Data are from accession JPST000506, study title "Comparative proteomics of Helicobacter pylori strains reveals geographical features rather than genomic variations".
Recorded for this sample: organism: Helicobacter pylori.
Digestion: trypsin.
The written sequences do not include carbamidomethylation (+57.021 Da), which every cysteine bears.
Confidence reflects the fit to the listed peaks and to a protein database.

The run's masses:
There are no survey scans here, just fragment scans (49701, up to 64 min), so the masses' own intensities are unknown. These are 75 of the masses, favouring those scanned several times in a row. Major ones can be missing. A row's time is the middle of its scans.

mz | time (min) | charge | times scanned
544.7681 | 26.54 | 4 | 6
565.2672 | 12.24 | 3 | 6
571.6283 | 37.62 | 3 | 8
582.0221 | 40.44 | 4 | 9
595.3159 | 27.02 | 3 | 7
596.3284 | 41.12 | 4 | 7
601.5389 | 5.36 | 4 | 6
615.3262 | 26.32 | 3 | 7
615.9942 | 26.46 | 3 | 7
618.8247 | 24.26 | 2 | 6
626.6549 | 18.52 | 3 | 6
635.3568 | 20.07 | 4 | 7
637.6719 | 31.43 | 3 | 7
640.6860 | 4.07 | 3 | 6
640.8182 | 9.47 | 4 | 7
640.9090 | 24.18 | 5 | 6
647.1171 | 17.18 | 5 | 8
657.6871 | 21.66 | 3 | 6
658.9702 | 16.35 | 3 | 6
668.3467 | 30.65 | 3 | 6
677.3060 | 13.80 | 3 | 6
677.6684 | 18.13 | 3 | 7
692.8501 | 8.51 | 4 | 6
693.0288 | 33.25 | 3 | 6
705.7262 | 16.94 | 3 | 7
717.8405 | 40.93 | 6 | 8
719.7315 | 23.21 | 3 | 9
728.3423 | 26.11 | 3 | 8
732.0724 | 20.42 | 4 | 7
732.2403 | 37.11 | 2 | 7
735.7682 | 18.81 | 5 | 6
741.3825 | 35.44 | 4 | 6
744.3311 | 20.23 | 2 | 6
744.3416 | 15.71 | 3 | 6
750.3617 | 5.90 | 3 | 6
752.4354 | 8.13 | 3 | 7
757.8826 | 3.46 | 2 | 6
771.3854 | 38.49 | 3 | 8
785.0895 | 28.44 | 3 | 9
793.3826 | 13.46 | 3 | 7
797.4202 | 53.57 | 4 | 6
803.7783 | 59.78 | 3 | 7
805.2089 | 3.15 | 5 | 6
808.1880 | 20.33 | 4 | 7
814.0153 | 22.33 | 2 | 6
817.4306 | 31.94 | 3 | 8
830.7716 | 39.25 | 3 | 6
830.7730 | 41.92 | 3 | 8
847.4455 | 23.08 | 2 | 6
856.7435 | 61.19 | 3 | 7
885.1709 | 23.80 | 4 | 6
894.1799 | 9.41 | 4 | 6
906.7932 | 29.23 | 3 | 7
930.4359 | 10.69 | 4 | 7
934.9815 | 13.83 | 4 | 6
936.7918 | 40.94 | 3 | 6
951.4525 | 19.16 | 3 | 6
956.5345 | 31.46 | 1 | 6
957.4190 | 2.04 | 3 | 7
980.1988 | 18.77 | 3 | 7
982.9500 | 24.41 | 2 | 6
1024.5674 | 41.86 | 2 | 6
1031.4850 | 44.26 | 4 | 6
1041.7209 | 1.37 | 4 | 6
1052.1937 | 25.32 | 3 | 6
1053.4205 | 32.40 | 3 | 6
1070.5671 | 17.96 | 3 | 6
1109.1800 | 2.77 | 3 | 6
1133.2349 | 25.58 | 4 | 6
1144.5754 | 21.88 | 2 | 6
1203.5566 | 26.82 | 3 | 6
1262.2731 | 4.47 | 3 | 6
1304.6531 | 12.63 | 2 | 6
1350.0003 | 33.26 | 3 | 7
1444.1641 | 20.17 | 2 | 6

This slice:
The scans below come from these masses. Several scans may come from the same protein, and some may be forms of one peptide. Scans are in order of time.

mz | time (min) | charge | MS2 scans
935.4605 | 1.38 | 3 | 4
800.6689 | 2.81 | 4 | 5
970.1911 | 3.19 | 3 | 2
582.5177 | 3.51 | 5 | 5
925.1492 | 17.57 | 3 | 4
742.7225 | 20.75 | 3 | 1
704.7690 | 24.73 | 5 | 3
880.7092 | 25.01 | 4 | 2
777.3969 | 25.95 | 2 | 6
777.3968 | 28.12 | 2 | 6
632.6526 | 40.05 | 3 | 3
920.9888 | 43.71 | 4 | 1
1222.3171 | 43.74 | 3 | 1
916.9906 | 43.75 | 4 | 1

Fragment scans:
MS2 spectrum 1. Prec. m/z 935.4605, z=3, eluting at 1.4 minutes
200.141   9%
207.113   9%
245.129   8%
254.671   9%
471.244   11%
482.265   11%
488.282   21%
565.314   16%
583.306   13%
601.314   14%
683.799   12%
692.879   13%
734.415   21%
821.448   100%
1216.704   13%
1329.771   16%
Explained peaks: 488.282: y4; 734.415: y6 +FV; 821.448: y7 +S; 601.314: b6; 583.306: b6-18
Possible peptides:
#1 TSIEVALAYADDYNENTLSFVNNIK (uncertain)
From: DNA gyrase subunit B (gyrB, P55992), if the peptide is right

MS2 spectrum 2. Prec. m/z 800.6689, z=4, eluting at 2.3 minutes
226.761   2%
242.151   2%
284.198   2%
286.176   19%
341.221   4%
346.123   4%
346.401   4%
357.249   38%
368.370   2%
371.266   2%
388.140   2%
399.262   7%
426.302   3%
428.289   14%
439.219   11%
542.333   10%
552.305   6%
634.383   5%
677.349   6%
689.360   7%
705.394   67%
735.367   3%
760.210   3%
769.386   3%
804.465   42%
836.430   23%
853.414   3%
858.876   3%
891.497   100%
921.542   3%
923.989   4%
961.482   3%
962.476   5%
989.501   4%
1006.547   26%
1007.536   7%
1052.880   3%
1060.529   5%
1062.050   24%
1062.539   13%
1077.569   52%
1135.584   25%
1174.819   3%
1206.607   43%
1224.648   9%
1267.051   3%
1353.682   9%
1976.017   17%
Explained peaks: 357.249: y3 +PLK; 428.289: y4 +A; 542.333: y5 +N; 705.394: y6 +Y; 804.465: y7 +V; 891.497: y8 +S; 1077.569: y9 +W; 1224.648: y10 +F; 1353.682: y11 +E; 677.349: y11(2+); 634.383: b12(2+); 923.989: b17(2+); 1976.017: b18 +E; 1062.050: b19(2+) +F; 286.176: internal ALT; 346.123: internal SEE
Possible peptides:
#1 KRPLIMGVSALTSFSEEEFWSVYNAPLK (probable)
From: Orotidine 5'-phosphate decarboxylase (pyrF, A0ABD7CAT5)

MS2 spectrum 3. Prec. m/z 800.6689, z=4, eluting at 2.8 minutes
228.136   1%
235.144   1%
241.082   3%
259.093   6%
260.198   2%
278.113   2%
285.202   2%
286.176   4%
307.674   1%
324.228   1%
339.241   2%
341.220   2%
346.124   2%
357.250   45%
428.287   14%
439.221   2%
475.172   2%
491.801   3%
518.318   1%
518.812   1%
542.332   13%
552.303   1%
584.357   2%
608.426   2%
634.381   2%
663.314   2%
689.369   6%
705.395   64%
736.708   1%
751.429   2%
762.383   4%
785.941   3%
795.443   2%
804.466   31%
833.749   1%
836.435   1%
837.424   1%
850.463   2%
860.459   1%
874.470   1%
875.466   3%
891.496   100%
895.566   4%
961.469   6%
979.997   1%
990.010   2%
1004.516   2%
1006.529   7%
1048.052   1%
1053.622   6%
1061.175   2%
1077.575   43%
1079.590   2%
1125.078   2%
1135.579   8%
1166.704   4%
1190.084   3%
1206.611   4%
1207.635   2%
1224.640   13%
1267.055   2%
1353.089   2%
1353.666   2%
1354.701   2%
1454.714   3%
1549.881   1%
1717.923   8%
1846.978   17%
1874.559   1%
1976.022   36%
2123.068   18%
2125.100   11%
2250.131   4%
Same precursor as scan 2. Shared peaks include that scan's y4, y5, y6, y7, y8, y9, y10 and y11.
Explained peaks: 260.198: y2 +LK; 357.250: y3 +P; 428.287: y4 +A; 542.332: y5 +N; 705.395: y6 +Y; 804.466: y7 +V; 891.496: y8 +S; 1077.575: y9 +W; 1224.640: y10 +F; 1353.666: y11 +E; 285.202: b2 +KR; 608.426: b5 +PLI; 895.566: b8 +MGV; 491.801: b9(2+) +S; 1053.622: b10 +A; 1166.704: b11 +L; 634.381: b12(2+) +T; 751.429: b14(2+) +SF; 1717.923: b16 +SE; 1846.978: b17 +E; 1976.022: b18 +E; 2123.068: b19 +F; 339.241: y3-18; 874.470: y8-17; 1206.611: y10-18; 1207.635: y10-17; 518.318: b10-18(2+); 518.812: b10-17(2+); 785.941: b15-18(2+); 850.463: b16-18(2+); 979.997: b18-17(2+); 1190.084: b21-17(2+); 241.082: internal EE-18; 259.093: internal EE; 278.113: internal YN; 286.176: internal ALT; 324.228: internal PLI; 346.124: internal SEE; 475.172: internal SEEE
Possible peptides:
#1 KRPLIMGVSALTSFSEEEFWSVYNAPLK (secure)
From: Orotidine 5'-phosphate decarboxylase (pyrF, A0ABD7CAT5)

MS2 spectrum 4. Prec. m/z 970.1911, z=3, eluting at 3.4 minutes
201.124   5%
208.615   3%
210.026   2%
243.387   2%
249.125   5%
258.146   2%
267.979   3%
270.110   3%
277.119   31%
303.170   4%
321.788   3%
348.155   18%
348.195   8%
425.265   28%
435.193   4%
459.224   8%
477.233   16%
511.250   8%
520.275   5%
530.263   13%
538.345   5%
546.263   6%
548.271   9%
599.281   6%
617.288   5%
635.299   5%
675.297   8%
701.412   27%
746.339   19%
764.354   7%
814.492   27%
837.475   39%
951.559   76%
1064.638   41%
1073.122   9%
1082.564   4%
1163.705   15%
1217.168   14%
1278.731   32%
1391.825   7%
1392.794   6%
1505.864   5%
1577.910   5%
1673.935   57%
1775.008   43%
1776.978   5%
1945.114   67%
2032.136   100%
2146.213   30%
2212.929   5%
Explained peaks: 425.265: y3 +HLR; 538.345: y4 +I; 701.412: y5 +Y; 814.492: y6 +L; 951.559: y7 +H; 1064.638: y8 +L; 1163.705: y9 +V; 1278.731: y10 +D; 1391.825: y11 +L; 1505.864: y12 +N; 1673.935: y14 +PA; 837.475: y14(2+); 1775.008: y15 +T; 1945.114: y17 +GI; 2032.136: y18 +S; 1073.122: y19(2+) +I; 201.124: b2 +SL; 348.195: b3 +F; 477.233: b4 +E; 548.271: b5 +A; 635.299: b6 +S; 764.354: b7 +E; 459.224: b4-18; 530.263: b5-18; 617.288: b6-18; 746.339: b7-18; 520.275: a5; 249.125: internal FE-28; 258.146: internal ISG; 277.119: internal FE; 348.155: internal FEA; 511.250: internal PANLD
Possible peptides:
#1 SLFEASEISGITPANLDVLHLYIHLR (secure)
From: tRNA uridine 5-carboxymethylaminomethyl modification enzyme MnmG (mnmG, A0ABD6QY25)

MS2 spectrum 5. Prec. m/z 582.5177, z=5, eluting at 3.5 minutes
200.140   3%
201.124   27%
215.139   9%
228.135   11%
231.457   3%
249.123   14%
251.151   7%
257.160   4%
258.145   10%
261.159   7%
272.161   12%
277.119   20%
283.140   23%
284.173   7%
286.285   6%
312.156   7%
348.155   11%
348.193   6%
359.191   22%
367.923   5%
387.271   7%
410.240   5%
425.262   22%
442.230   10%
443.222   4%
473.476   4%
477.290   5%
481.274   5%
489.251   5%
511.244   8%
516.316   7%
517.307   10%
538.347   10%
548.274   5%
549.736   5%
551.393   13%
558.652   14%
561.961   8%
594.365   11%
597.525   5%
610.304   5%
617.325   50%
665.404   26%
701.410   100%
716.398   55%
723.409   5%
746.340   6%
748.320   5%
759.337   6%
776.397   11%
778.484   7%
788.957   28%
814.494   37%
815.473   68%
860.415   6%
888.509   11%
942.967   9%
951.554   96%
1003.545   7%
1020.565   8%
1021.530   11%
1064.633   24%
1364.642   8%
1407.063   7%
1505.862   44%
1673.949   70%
The same neutral mass as scan 4, at another charge and at about the same time. The peaks in common include that scan's y3, y4, y5, y6, y7, y8, y12 and y14.
Explained peaks: 425.262: y3 +HLR; 538.347: y4 +I; 701.410: y5 +Y; 814.494: y6 +L; 951.554: y7 +H; 1064.633: y8 +L; 1505.862: y12; 788.957: y13(2+) +A; 1673.949: y14 +P; 558.652: y14(3+); 201.124: b2 +SL; 348.193: b3 +F; 548.274: b5 +EA; 746.340: b7-18; 215.139: internal IT; 249.123: internal FE-28; 251.151: internal LH; 258.145: internal ISG; 261.159: internal LF; 272.161: internal GIT; 277.119: internal FE; 283.140: internal PAN; 348.155: internal FEA; 359.191: internal SGIT; 442.230: internal NLDV
Possible peptides:
#1 SLFEASEISGITPANLDVLHLYIHLR (probable)
From: tRNA uridine 5-carboxymethylaminomethyl modification enzyme MnmG (mnmG, A0ABD6QY25)
Apparently also in the isolation window: AGVFNIEELNTDPFMEELVR/4 at m/z 581.54, with 228.135: b3; 387.271: y3; 516.316: y4; 776.397: y6; 860.415: b8

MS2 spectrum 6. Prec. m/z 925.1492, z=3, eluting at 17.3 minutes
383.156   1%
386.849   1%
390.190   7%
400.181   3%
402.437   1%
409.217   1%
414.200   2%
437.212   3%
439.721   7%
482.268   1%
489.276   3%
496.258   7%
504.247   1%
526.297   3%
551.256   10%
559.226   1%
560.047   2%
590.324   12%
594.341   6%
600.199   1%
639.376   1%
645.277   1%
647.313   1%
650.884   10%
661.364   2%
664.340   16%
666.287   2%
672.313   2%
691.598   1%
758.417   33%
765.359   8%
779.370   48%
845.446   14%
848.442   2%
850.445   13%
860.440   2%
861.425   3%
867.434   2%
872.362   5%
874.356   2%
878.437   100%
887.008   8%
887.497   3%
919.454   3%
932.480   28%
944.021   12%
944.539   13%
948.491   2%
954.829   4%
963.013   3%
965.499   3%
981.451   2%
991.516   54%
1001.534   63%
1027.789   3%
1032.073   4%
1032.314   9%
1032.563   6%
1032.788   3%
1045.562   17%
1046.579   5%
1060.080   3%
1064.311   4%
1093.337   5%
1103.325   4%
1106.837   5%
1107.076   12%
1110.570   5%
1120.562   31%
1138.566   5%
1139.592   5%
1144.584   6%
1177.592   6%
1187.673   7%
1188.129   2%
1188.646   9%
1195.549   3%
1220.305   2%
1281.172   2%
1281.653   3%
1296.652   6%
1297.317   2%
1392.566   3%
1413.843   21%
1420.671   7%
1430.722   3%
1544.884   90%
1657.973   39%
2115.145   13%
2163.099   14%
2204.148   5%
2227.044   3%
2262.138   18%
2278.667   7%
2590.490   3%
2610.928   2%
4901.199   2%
Explained peaks: 437.212: y3 +FDR; 765.359: y7; 878.437: y8 +I; 439.721: y8(2+); 991.516: y9 +L; 496.258: y9(2+); 1120.562: y10 +E; 948.491: b17(2+); 1430.722: y13-18; 590.324: b11-17(2+)
Possible peptides:
#1 ALERGINITLDEEAKELIAEAGFDR (uncertain)
From: Chaperone protein ClpB (clpB, P71404), if the peptide is right

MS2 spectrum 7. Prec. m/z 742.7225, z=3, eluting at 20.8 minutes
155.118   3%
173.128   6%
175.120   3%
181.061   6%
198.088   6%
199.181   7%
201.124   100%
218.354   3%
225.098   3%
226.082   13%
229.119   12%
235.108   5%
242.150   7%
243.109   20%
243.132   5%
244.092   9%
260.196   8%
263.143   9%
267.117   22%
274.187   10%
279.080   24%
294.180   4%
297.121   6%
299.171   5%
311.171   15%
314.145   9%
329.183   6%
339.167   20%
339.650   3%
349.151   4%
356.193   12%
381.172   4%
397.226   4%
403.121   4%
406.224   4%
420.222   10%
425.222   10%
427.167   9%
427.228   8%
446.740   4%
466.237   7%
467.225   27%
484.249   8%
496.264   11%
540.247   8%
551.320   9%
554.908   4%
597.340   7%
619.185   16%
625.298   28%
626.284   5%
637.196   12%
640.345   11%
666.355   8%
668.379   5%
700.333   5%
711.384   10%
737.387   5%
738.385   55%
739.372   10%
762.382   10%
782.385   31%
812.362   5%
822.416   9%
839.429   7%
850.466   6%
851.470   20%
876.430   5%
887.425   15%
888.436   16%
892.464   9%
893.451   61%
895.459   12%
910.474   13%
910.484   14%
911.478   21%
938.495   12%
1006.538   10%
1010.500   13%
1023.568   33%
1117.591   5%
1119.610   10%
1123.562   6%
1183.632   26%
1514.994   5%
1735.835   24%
Explained peaks: 263.143: y2 +LM; 243.109: b2 +QN; 356.193: b3 +I; 484.249: b4 +Q; 597.340: b5 +L; 711.384: b6 +N; 839.429: b7 +Q; 910.474: b8 +A; 1023.568: b9 +L; 225.098: b2-18; 226.082: b2-17; 339.167: b3-17; 466.237: b4-18; 467.225: b4-17; 822.416: b7-17; 892.464: b8-18; 893.451: b8-17; 1006.538: b9-17; 1119.610: b10-17; 299.171: internal QGL; 311.171: internal IQS-18; 314.145: internal NQA; 329.183: internal IQS; 427.228: internal LNQA
Possible peptides:
#1 QNIQLNQALIQSLENAQGLM (probable)
From: Chaperone protein ClpB (clpB, P71404)

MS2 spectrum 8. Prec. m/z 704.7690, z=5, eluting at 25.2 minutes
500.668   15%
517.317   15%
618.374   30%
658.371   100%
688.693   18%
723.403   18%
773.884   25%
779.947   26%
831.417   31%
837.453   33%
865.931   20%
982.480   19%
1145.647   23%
Explained peaks: 618.374: y5; 1145.647: y10; 658.371: y12(2+) +GI; 831.417: b15(2+); 865.931: b16-18(2+)
Possible peptides:
#1 DSVALDHFLIEHGINSVDIEGIGKNDLMNLLK (uncertain)
From: DNA gyrase subunit B (gyrB, P55992), if the peptide is right

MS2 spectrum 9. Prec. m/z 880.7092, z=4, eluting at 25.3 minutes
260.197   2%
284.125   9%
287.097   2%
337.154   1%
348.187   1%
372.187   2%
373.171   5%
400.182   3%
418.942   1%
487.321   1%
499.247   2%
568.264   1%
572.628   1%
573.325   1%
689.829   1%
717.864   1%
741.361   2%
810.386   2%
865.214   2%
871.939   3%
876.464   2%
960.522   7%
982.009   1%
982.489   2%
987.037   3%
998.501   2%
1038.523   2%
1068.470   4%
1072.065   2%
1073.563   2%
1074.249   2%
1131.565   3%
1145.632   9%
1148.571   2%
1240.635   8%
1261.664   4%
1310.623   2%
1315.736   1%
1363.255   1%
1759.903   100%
Explained peaks: 260.197: y2 +LK; 487.321: y4 +NL; 960.522: y8; 1145.632: y10 +GK; 573.325: y10(2+); 1315.736: y12 +GI; 987.037: y18(2+); 1072.065: y20(2+) +GI; 1261.664: y23(2+) +IEH; 1073.563: y29(3+); 373.171: b4; 998.501: b9; 1240.635: b11 +IE; 717.864: b13(2+) +HG; 1038.523: b19(2+); 1131.565: b21(2+) +EG; 284.125: b3-18; 876.464: parent-17(4+); 372.187: internal GINS
Possible peptides:
#1 DSVALDHFLIEHGINSVDIEGIGKNDLMNLLK (probable)
From: DNA gyrase subunit B (gyrB, P55992)

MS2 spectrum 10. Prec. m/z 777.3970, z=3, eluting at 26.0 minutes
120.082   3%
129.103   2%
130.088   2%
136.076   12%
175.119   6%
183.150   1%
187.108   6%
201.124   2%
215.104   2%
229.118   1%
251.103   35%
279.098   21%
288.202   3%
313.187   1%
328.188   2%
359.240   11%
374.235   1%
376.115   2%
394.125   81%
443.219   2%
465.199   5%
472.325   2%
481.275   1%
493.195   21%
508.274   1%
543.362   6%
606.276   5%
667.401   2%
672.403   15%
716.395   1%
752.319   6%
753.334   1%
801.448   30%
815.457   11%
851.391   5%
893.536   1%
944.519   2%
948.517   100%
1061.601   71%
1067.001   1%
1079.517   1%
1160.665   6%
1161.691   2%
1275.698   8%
Explained peaks: 175.119: y1 +R; 359.240: y3 +LA; 472.325: y4 +L; 201.124: b2 +LS
Possible peptides:
#1 LSELDENPINDKMDGVSLLAR at M+1 (favoured)
From: tRNA uridine 5-carboxymethylaminomethyl modification enzyme MnmG (mnmG, A0ABD6QY25), if the peptide is right

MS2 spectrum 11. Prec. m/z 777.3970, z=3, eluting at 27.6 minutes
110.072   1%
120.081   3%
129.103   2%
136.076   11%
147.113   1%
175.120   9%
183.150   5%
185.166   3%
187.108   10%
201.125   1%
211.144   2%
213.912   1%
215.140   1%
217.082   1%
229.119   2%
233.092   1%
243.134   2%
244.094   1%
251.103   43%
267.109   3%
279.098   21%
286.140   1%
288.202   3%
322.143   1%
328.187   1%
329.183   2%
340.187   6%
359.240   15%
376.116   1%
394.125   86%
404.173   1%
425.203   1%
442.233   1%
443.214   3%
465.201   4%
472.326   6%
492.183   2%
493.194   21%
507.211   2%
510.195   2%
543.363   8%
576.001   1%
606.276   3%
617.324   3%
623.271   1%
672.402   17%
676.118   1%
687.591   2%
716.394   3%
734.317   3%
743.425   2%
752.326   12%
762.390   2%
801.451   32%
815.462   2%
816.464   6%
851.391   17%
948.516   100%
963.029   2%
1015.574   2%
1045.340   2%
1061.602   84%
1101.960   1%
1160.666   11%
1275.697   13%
Explained peaks: 175.120: y1 +R; 359.240: y3 +LA; 472.326: y4 +L; 716.394: y13(2+); 201.125: b2 +LS
Possible peptides:
#1 LSELDENPINDKMDGVSLLAR at M+1 (uncertain)
From: tRNA uridine 5-carboxymethylaminomethyl modification enzyme MnmG (mnmG, A0ABD6QY25), if the peptide is right

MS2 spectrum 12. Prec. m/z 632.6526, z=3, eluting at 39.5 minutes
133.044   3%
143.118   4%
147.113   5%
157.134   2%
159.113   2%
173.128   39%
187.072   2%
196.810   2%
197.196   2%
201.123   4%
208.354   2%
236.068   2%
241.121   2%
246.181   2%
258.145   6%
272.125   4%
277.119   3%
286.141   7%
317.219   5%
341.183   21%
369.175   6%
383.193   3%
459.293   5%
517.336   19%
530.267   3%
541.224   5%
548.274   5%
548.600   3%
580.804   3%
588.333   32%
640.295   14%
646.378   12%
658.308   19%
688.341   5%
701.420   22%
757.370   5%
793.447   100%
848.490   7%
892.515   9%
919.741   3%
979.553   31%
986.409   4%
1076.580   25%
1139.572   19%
Explained peaks: 147.113: y1 +K; 246.181: y2 +V; 317.219: y3 +A; 159.113: y3(2+); 517.336: y5 +SL; 646.378: y6 +E; 793.447: y7 +F; 892.515: y8 +V; 979.553: y9 +S; 1139.572: y10 +C; 658.308: b7; 757.370: b8 +V; 369.175: b4-18; 541.224: b6-18; 640.295: b7-18; 173.128: internal SL-28; 201.123: internal SL; 258.145: internal SGI; 272.125: internal DGV; 277.119: internal FE; 286.141: internal GID; 133.044: imm. C(cam)
Possible peptides:
#1 ESGIDGVVCSVFESLAVK (secure)
From: Orotidine 5'-phosphate decarboxylase (pyrF, A0ABD7CAT5)

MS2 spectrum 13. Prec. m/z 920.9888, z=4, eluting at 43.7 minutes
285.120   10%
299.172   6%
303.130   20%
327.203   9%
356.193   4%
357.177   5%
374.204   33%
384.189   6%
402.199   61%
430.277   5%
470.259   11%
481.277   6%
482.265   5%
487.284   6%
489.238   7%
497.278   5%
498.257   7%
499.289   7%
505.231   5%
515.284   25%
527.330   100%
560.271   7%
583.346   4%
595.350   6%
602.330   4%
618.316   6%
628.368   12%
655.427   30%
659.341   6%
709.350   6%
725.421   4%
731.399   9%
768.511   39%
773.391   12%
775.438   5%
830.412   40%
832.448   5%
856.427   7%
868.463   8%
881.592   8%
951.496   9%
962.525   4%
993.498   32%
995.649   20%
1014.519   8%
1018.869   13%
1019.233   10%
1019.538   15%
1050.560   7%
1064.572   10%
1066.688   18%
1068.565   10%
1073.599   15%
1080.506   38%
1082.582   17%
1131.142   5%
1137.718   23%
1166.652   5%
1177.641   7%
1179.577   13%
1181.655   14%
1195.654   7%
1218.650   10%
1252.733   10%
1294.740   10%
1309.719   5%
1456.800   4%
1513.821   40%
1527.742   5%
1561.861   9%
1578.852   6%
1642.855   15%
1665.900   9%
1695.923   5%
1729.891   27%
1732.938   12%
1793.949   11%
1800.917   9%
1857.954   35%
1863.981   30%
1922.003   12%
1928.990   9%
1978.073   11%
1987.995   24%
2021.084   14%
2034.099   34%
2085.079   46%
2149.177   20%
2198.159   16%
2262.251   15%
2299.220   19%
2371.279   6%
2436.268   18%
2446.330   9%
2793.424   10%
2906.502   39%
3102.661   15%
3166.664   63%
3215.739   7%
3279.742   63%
Explained peaks: 430.277: y4; 527.330: y5 +P; 655.427: y6 +K; 768.511: y7 +L; 881.592: y8 +I; 995.649: y9 +N; 1066.688: y10 +A; 1137.718: y11 +A; 1252.733: y12 +D; 1456.800: y14 +GM(+15.99); 1513.821: y15 +G; 1642.855: y16 +E; 1729.891: y17 +S; 1800.917: y18 +A; 1857.954: y19 +G; 1928.990: y20 +A; 993.498: y21(2+) +G; 2085.079: y22 +V; 2198.159: y23 +I; 2299.220: y24 +T; 2436.268: y25 +H; 1218.650: y25(2+); 2793.424: y28 +DEI; 2906.502: y29 +I; 3166.664: y31 +LF; 3279.742: y32 +I; 303.130: b3 +STN; 402.199: b4 +V; 515.284: b5 +I; 628.368: b6 +L; 775.438: b7 +F; 1695.923: b15; 1665.900: y17-64; 1793.949: y19-64; 1922.003: y21-64; 3102.661: y31-64; 3215.739: y32-64; 285.120: b3-18; 384.189: b4-18; 497.278: b5-18; 498.257: b5-17; 1578.852: b14-18; 868.463: b16-17(2+); 1863.981: b18-17; 2021.084: b20-18; 374.204: a4; 299.172: internal ANI; 327.203: internal NVI; 505.231: internal FIDE
Possible peptides:
#1 STNVILFIDEIHTIVGAGASEGGM(+15.99)DAANILKPALAR (secure)
From: a variant or close relative of Chaperone protein ClpB (clpB, P71404)

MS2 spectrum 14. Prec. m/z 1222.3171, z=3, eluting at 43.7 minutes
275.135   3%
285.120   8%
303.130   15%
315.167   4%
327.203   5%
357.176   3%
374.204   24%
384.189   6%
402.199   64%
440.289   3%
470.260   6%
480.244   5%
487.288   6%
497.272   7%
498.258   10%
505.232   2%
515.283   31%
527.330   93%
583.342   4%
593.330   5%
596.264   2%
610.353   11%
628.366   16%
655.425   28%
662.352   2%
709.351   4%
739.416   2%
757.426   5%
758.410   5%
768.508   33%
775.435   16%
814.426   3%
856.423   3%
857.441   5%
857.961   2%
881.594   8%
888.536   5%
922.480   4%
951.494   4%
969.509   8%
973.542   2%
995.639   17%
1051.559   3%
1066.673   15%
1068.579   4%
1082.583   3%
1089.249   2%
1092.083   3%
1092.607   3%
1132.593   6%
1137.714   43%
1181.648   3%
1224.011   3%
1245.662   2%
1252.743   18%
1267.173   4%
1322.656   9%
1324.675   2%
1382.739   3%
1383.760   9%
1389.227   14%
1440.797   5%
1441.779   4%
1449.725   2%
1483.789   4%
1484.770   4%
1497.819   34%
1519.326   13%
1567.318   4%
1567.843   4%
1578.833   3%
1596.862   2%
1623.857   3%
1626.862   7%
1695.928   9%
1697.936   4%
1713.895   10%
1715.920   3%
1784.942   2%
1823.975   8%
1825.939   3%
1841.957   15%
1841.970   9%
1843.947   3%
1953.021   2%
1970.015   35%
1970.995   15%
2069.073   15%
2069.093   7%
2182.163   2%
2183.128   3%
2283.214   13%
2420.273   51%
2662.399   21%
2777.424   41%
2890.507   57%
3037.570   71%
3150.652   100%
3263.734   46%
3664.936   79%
Relative to scan 13, this peptide measures about 16.00 Da lighter. The peaks in common include that scan's y5, y6, y7, y8, y9, y10, y11 and y12. Shifted by that mass: scan 13's y14 to 1440.797, y15 to 1497.819, y16 to 1626.862, y17 to 1713.895, y18 to 1784.942.
Explained peaks: 527.330: y5; 655.425: y6 +K; 768.508: y7 +L; 881.594: y8 +I; 995.639: y9 +N; 1066.673: y10 +A; 1137.714: y11 +A; 1252.743: y12 +D; 1440.797: y14 +GM; 1497.819: y15 +G; 1626.862: y16 +E; 1713.895: y17 +S; 1784.942: y18 +A; 1841.957: y19 +G; 1970.015: y21 +GA; 2069.073: y22 +V; 2182.163: y23 +I; 2283.214: y24 +T; 2420.273: y25 +H; 1267.173: y26(2+) +I; 2662.399: y27 +E; 2777.424: y28 +D; 1389.227: y28(2+); 2890.507: y29 +I; 3037.570: y30 +F; 3150.652: y31 +L; 3263.734: y32 +I; 303.130: b3 +STN; 402.199: b4 +V; 515.283: b5 +I; 628.366: b6 +L; 775.435: b7 +F; 1132.593: b10 +IDE; 1245.662: b11 +I; 1382.739: b12 +H; 1483.789: b13 +T; 1596.862: b14 +I; 1695.928: b15 +V; 1823.975: b17 +GA; 1082.583: y23-18(2+); 1567.318: y31-17(2+); 1623.857: y32-17(2+); 285.120: b3-18; 384.189: b4-18; 497.272: b5-18; 498.258: b5-17; 610.353: b6-18; 757.426: b7-18; 758.410: b7-17; 275.135: a3; 374.204: a4; 487.288: a5; 3664.936: parent; 315.167: internal TNV; 327.203: internal NVI; 440.289: internal NVIL; 505.232: internal FIDE
Possible peptides:
#1 STNVILFIDEIHTIVGAGASEGGMDAANILKPALAR (secure)
From: a variant or close relative of Chaperone protein ClpB (clpB, P71404)

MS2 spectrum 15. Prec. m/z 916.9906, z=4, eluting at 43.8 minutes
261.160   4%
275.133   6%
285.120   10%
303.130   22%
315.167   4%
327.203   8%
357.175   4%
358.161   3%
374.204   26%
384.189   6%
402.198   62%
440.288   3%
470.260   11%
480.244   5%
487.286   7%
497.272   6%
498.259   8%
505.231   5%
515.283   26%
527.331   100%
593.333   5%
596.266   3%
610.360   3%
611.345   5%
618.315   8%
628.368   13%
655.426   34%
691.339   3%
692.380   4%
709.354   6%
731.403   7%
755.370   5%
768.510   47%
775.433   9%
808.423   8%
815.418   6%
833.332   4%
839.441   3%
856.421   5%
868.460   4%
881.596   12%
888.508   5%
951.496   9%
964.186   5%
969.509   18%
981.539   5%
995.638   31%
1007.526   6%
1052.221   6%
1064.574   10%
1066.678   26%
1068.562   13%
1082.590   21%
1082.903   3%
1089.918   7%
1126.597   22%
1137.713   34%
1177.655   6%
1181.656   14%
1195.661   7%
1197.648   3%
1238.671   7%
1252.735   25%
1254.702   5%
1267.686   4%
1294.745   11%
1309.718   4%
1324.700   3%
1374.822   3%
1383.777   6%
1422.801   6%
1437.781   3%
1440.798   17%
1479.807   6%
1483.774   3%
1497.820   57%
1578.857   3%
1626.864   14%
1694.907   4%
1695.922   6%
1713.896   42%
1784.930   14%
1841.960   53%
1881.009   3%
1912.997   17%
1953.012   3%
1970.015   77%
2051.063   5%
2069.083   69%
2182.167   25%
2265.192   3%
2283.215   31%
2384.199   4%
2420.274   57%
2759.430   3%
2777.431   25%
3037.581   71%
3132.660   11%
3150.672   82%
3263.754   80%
Same neutral mass as scan 14, in a different charge state and at about the same time. The peaks in common include that scan's y22, y23, y24, y25, y28, y30, y31 and y32.
Explained peaks: 527.331: y5; 655.426: y6 +K; 768.510: y7 +L; 881.596: y8 +I; 995.638: y9 +N; 1066.678: y10 +A; 1137.713: y11 +A; 1252.735: y12 +D; 1383.777: y13 +M; 1440.798: y14 +G; 1497.820: y15 +G; 1626.864: y16 +E; 1713.896: y17 +S; 1784.930: y18 +A; 1841.960: y19 +G; 1912.997: y20 +A; 1970.015: y21 +G; 2069.083: y22 +V; 2182.167: y23 +I; 2283.215: y24 +T; 2420.274: y25 +H; 2777.431: y28 +DEI; 3037.581: y30 +FI; 3150.672: y31 +L; 3263.754: y32 +I; 303.130: b3 +STN; 402.198: b4 +V; 515.283: b5 +I; 628.368: b6 +L; 775.433: b7 +F; 1483.774: b13; 1695.922: b15 +IV; 1881.009: b18 +GAG; 1422.801: y14-18; 1479.807: y15-18; 2051.063: y22-18; 1082.590: y23-18(2+); 2265.192: y24-18; 2759.430: y28-18; 3132.660: y31-18; 285.120: b3-18; 384.189: b4-18; 497.272: b5-18; 498.259: b5-17; 610.360: b6-18; 611.345: b6-17; 1578.857: b14-18; 868.460: b16-17(2+); 275.133: a3; 374.204: a4; 487.286: a5; 261.160: internal LF; 315.167: internal TNV; 327.203: internal NVI; 358.161: internal IDE; 440.288: internal NVIL; 505.231: internal FIDE
Possible peptides:
#1 STNVILFIDEIHTIVGAGASEGGMDAANILKPALAR (secure)
From: a variant or close relative of Chaperone protein ClpB (clpB, P71404)

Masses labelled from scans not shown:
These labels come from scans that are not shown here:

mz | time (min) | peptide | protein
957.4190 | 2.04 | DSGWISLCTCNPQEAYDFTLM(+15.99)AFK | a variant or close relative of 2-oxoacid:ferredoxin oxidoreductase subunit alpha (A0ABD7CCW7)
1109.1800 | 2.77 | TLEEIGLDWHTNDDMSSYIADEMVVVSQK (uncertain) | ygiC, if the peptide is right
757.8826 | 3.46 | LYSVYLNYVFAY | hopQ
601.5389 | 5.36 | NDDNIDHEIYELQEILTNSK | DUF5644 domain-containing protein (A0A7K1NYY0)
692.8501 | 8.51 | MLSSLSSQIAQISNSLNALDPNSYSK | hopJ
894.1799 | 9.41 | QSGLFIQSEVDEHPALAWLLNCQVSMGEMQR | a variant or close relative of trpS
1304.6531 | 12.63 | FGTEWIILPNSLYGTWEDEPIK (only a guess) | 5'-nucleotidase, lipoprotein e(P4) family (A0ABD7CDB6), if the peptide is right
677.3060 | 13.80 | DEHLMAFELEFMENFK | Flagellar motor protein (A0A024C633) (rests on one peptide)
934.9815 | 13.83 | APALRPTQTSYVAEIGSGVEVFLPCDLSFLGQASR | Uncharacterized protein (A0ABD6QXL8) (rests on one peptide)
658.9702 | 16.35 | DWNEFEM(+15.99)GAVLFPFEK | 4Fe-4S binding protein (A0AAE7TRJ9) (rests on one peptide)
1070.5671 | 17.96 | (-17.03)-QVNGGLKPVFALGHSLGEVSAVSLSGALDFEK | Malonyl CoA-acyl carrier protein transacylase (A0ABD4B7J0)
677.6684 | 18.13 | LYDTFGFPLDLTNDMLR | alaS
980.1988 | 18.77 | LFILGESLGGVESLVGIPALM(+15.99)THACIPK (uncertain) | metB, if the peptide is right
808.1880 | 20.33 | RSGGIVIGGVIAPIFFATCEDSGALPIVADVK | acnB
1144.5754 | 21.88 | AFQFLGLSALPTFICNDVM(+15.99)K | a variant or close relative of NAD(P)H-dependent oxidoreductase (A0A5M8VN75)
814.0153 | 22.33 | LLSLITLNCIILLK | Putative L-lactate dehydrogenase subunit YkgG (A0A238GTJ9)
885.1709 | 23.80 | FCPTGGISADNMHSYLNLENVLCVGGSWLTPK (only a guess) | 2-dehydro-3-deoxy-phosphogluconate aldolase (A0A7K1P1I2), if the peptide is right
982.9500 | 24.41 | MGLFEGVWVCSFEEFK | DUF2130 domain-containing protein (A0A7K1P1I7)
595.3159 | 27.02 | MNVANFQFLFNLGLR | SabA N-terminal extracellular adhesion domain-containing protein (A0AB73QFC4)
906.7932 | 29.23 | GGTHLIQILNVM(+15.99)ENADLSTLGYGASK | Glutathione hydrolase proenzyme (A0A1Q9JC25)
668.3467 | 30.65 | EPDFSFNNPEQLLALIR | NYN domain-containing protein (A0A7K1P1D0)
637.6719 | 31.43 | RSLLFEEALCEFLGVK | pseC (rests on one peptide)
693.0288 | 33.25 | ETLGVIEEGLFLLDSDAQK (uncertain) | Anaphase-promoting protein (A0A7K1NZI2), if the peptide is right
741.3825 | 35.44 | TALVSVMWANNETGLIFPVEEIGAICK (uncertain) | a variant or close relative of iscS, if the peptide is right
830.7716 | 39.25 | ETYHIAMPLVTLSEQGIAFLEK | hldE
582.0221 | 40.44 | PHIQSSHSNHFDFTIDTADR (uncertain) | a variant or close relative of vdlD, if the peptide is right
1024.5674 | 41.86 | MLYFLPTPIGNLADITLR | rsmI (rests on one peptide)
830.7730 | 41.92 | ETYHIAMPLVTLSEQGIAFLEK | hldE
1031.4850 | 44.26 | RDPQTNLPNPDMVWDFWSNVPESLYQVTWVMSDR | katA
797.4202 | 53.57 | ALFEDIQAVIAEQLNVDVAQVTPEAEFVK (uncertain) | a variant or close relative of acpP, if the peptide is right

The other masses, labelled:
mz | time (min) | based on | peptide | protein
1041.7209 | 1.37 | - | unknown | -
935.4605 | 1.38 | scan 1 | TSIEVALAYADDYNENTLSFVNNIK (uncertain) | gyrB, if the peptide is right
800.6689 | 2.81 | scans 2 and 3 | KRPLIMGVSALTSFSEEEFWSVYNAPLK | pyrF
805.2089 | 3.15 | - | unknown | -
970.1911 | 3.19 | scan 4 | SLFEASEISGITPANLDVLHLYIHLR | mnmG
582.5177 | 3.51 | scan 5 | SLFEASEISGITPANLDVLHLYIHLR | mnmG
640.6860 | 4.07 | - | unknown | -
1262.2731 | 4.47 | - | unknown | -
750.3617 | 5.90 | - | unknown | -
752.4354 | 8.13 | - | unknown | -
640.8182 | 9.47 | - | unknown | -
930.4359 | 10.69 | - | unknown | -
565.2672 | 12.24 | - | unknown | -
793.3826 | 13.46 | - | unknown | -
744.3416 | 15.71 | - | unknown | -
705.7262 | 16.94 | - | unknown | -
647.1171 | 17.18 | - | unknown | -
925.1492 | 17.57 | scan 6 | ALERGINITLDEEAKELIAEAGFDR (uncertain) | clpB, if the peptide is right
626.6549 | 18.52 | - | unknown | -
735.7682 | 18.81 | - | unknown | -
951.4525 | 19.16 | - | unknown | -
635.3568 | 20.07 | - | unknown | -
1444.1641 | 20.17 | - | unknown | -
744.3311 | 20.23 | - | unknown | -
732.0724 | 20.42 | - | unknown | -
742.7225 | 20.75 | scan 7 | QNIQLNQALIQSLENAQGLM | clpB
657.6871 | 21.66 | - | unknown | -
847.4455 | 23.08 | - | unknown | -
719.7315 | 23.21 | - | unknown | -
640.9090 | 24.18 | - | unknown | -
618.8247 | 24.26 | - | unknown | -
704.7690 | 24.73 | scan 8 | DSVALDHFLIEHGINSVDIEGIGKNDLMNLLK (uncertain) | gyrB, if the peptide is right
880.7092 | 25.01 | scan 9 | DSVALDHFLIEHGINSVDIEGIGKNDLMNLLK | gyrB
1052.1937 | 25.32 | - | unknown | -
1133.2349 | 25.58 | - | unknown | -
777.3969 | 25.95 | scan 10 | LSELDENPINDKMDGVSLLAR at M+1 (uncertain) | mnmG, if the peptide is right
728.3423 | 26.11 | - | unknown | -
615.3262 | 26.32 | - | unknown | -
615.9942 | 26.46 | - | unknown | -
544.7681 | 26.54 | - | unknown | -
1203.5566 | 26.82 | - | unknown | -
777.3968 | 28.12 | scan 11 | LSELDENPINDKMDGVSLLAR at M+1 (only a guess) | mnmG, if the peptide is right
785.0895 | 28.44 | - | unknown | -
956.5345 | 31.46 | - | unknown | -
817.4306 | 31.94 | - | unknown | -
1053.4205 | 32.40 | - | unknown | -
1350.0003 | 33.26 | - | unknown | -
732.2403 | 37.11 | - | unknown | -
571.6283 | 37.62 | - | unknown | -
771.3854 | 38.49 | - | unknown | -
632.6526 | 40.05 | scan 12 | ESGIDGVVCSVFESLAVK | pyrF
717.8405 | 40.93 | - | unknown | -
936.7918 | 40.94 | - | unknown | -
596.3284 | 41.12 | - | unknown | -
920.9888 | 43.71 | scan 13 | STNVILFIDEIHTIVGAGASEGGM(+15.99)DAANILKPALAR | a variant or close relative of clpB
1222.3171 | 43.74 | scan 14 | STNVILFIDEIHTIVGAGASEGGMDAANILKPALAR | a variant or close relative of clpB
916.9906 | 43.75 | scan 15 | STNVILFIDEIHTIVGAGASEGGMDAANILKPALAR | a variant or close relative of clpB
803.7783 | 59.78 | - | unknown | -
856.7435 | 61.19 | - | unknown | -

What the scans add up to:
- Scans 2, 3 and 12: 2 peptides of Orotidine 5'-phosphate decarboxylase (pyrF, A0ABD7CAT5). These scans cover residues 107-134 and 146-163 of its 227 residues.
- Scans 7, 13, 14 and 15: 2 peptides of Chaperone protein ClpB (clpB, P71404) or of its close relatives. Scan 6 may belong here too.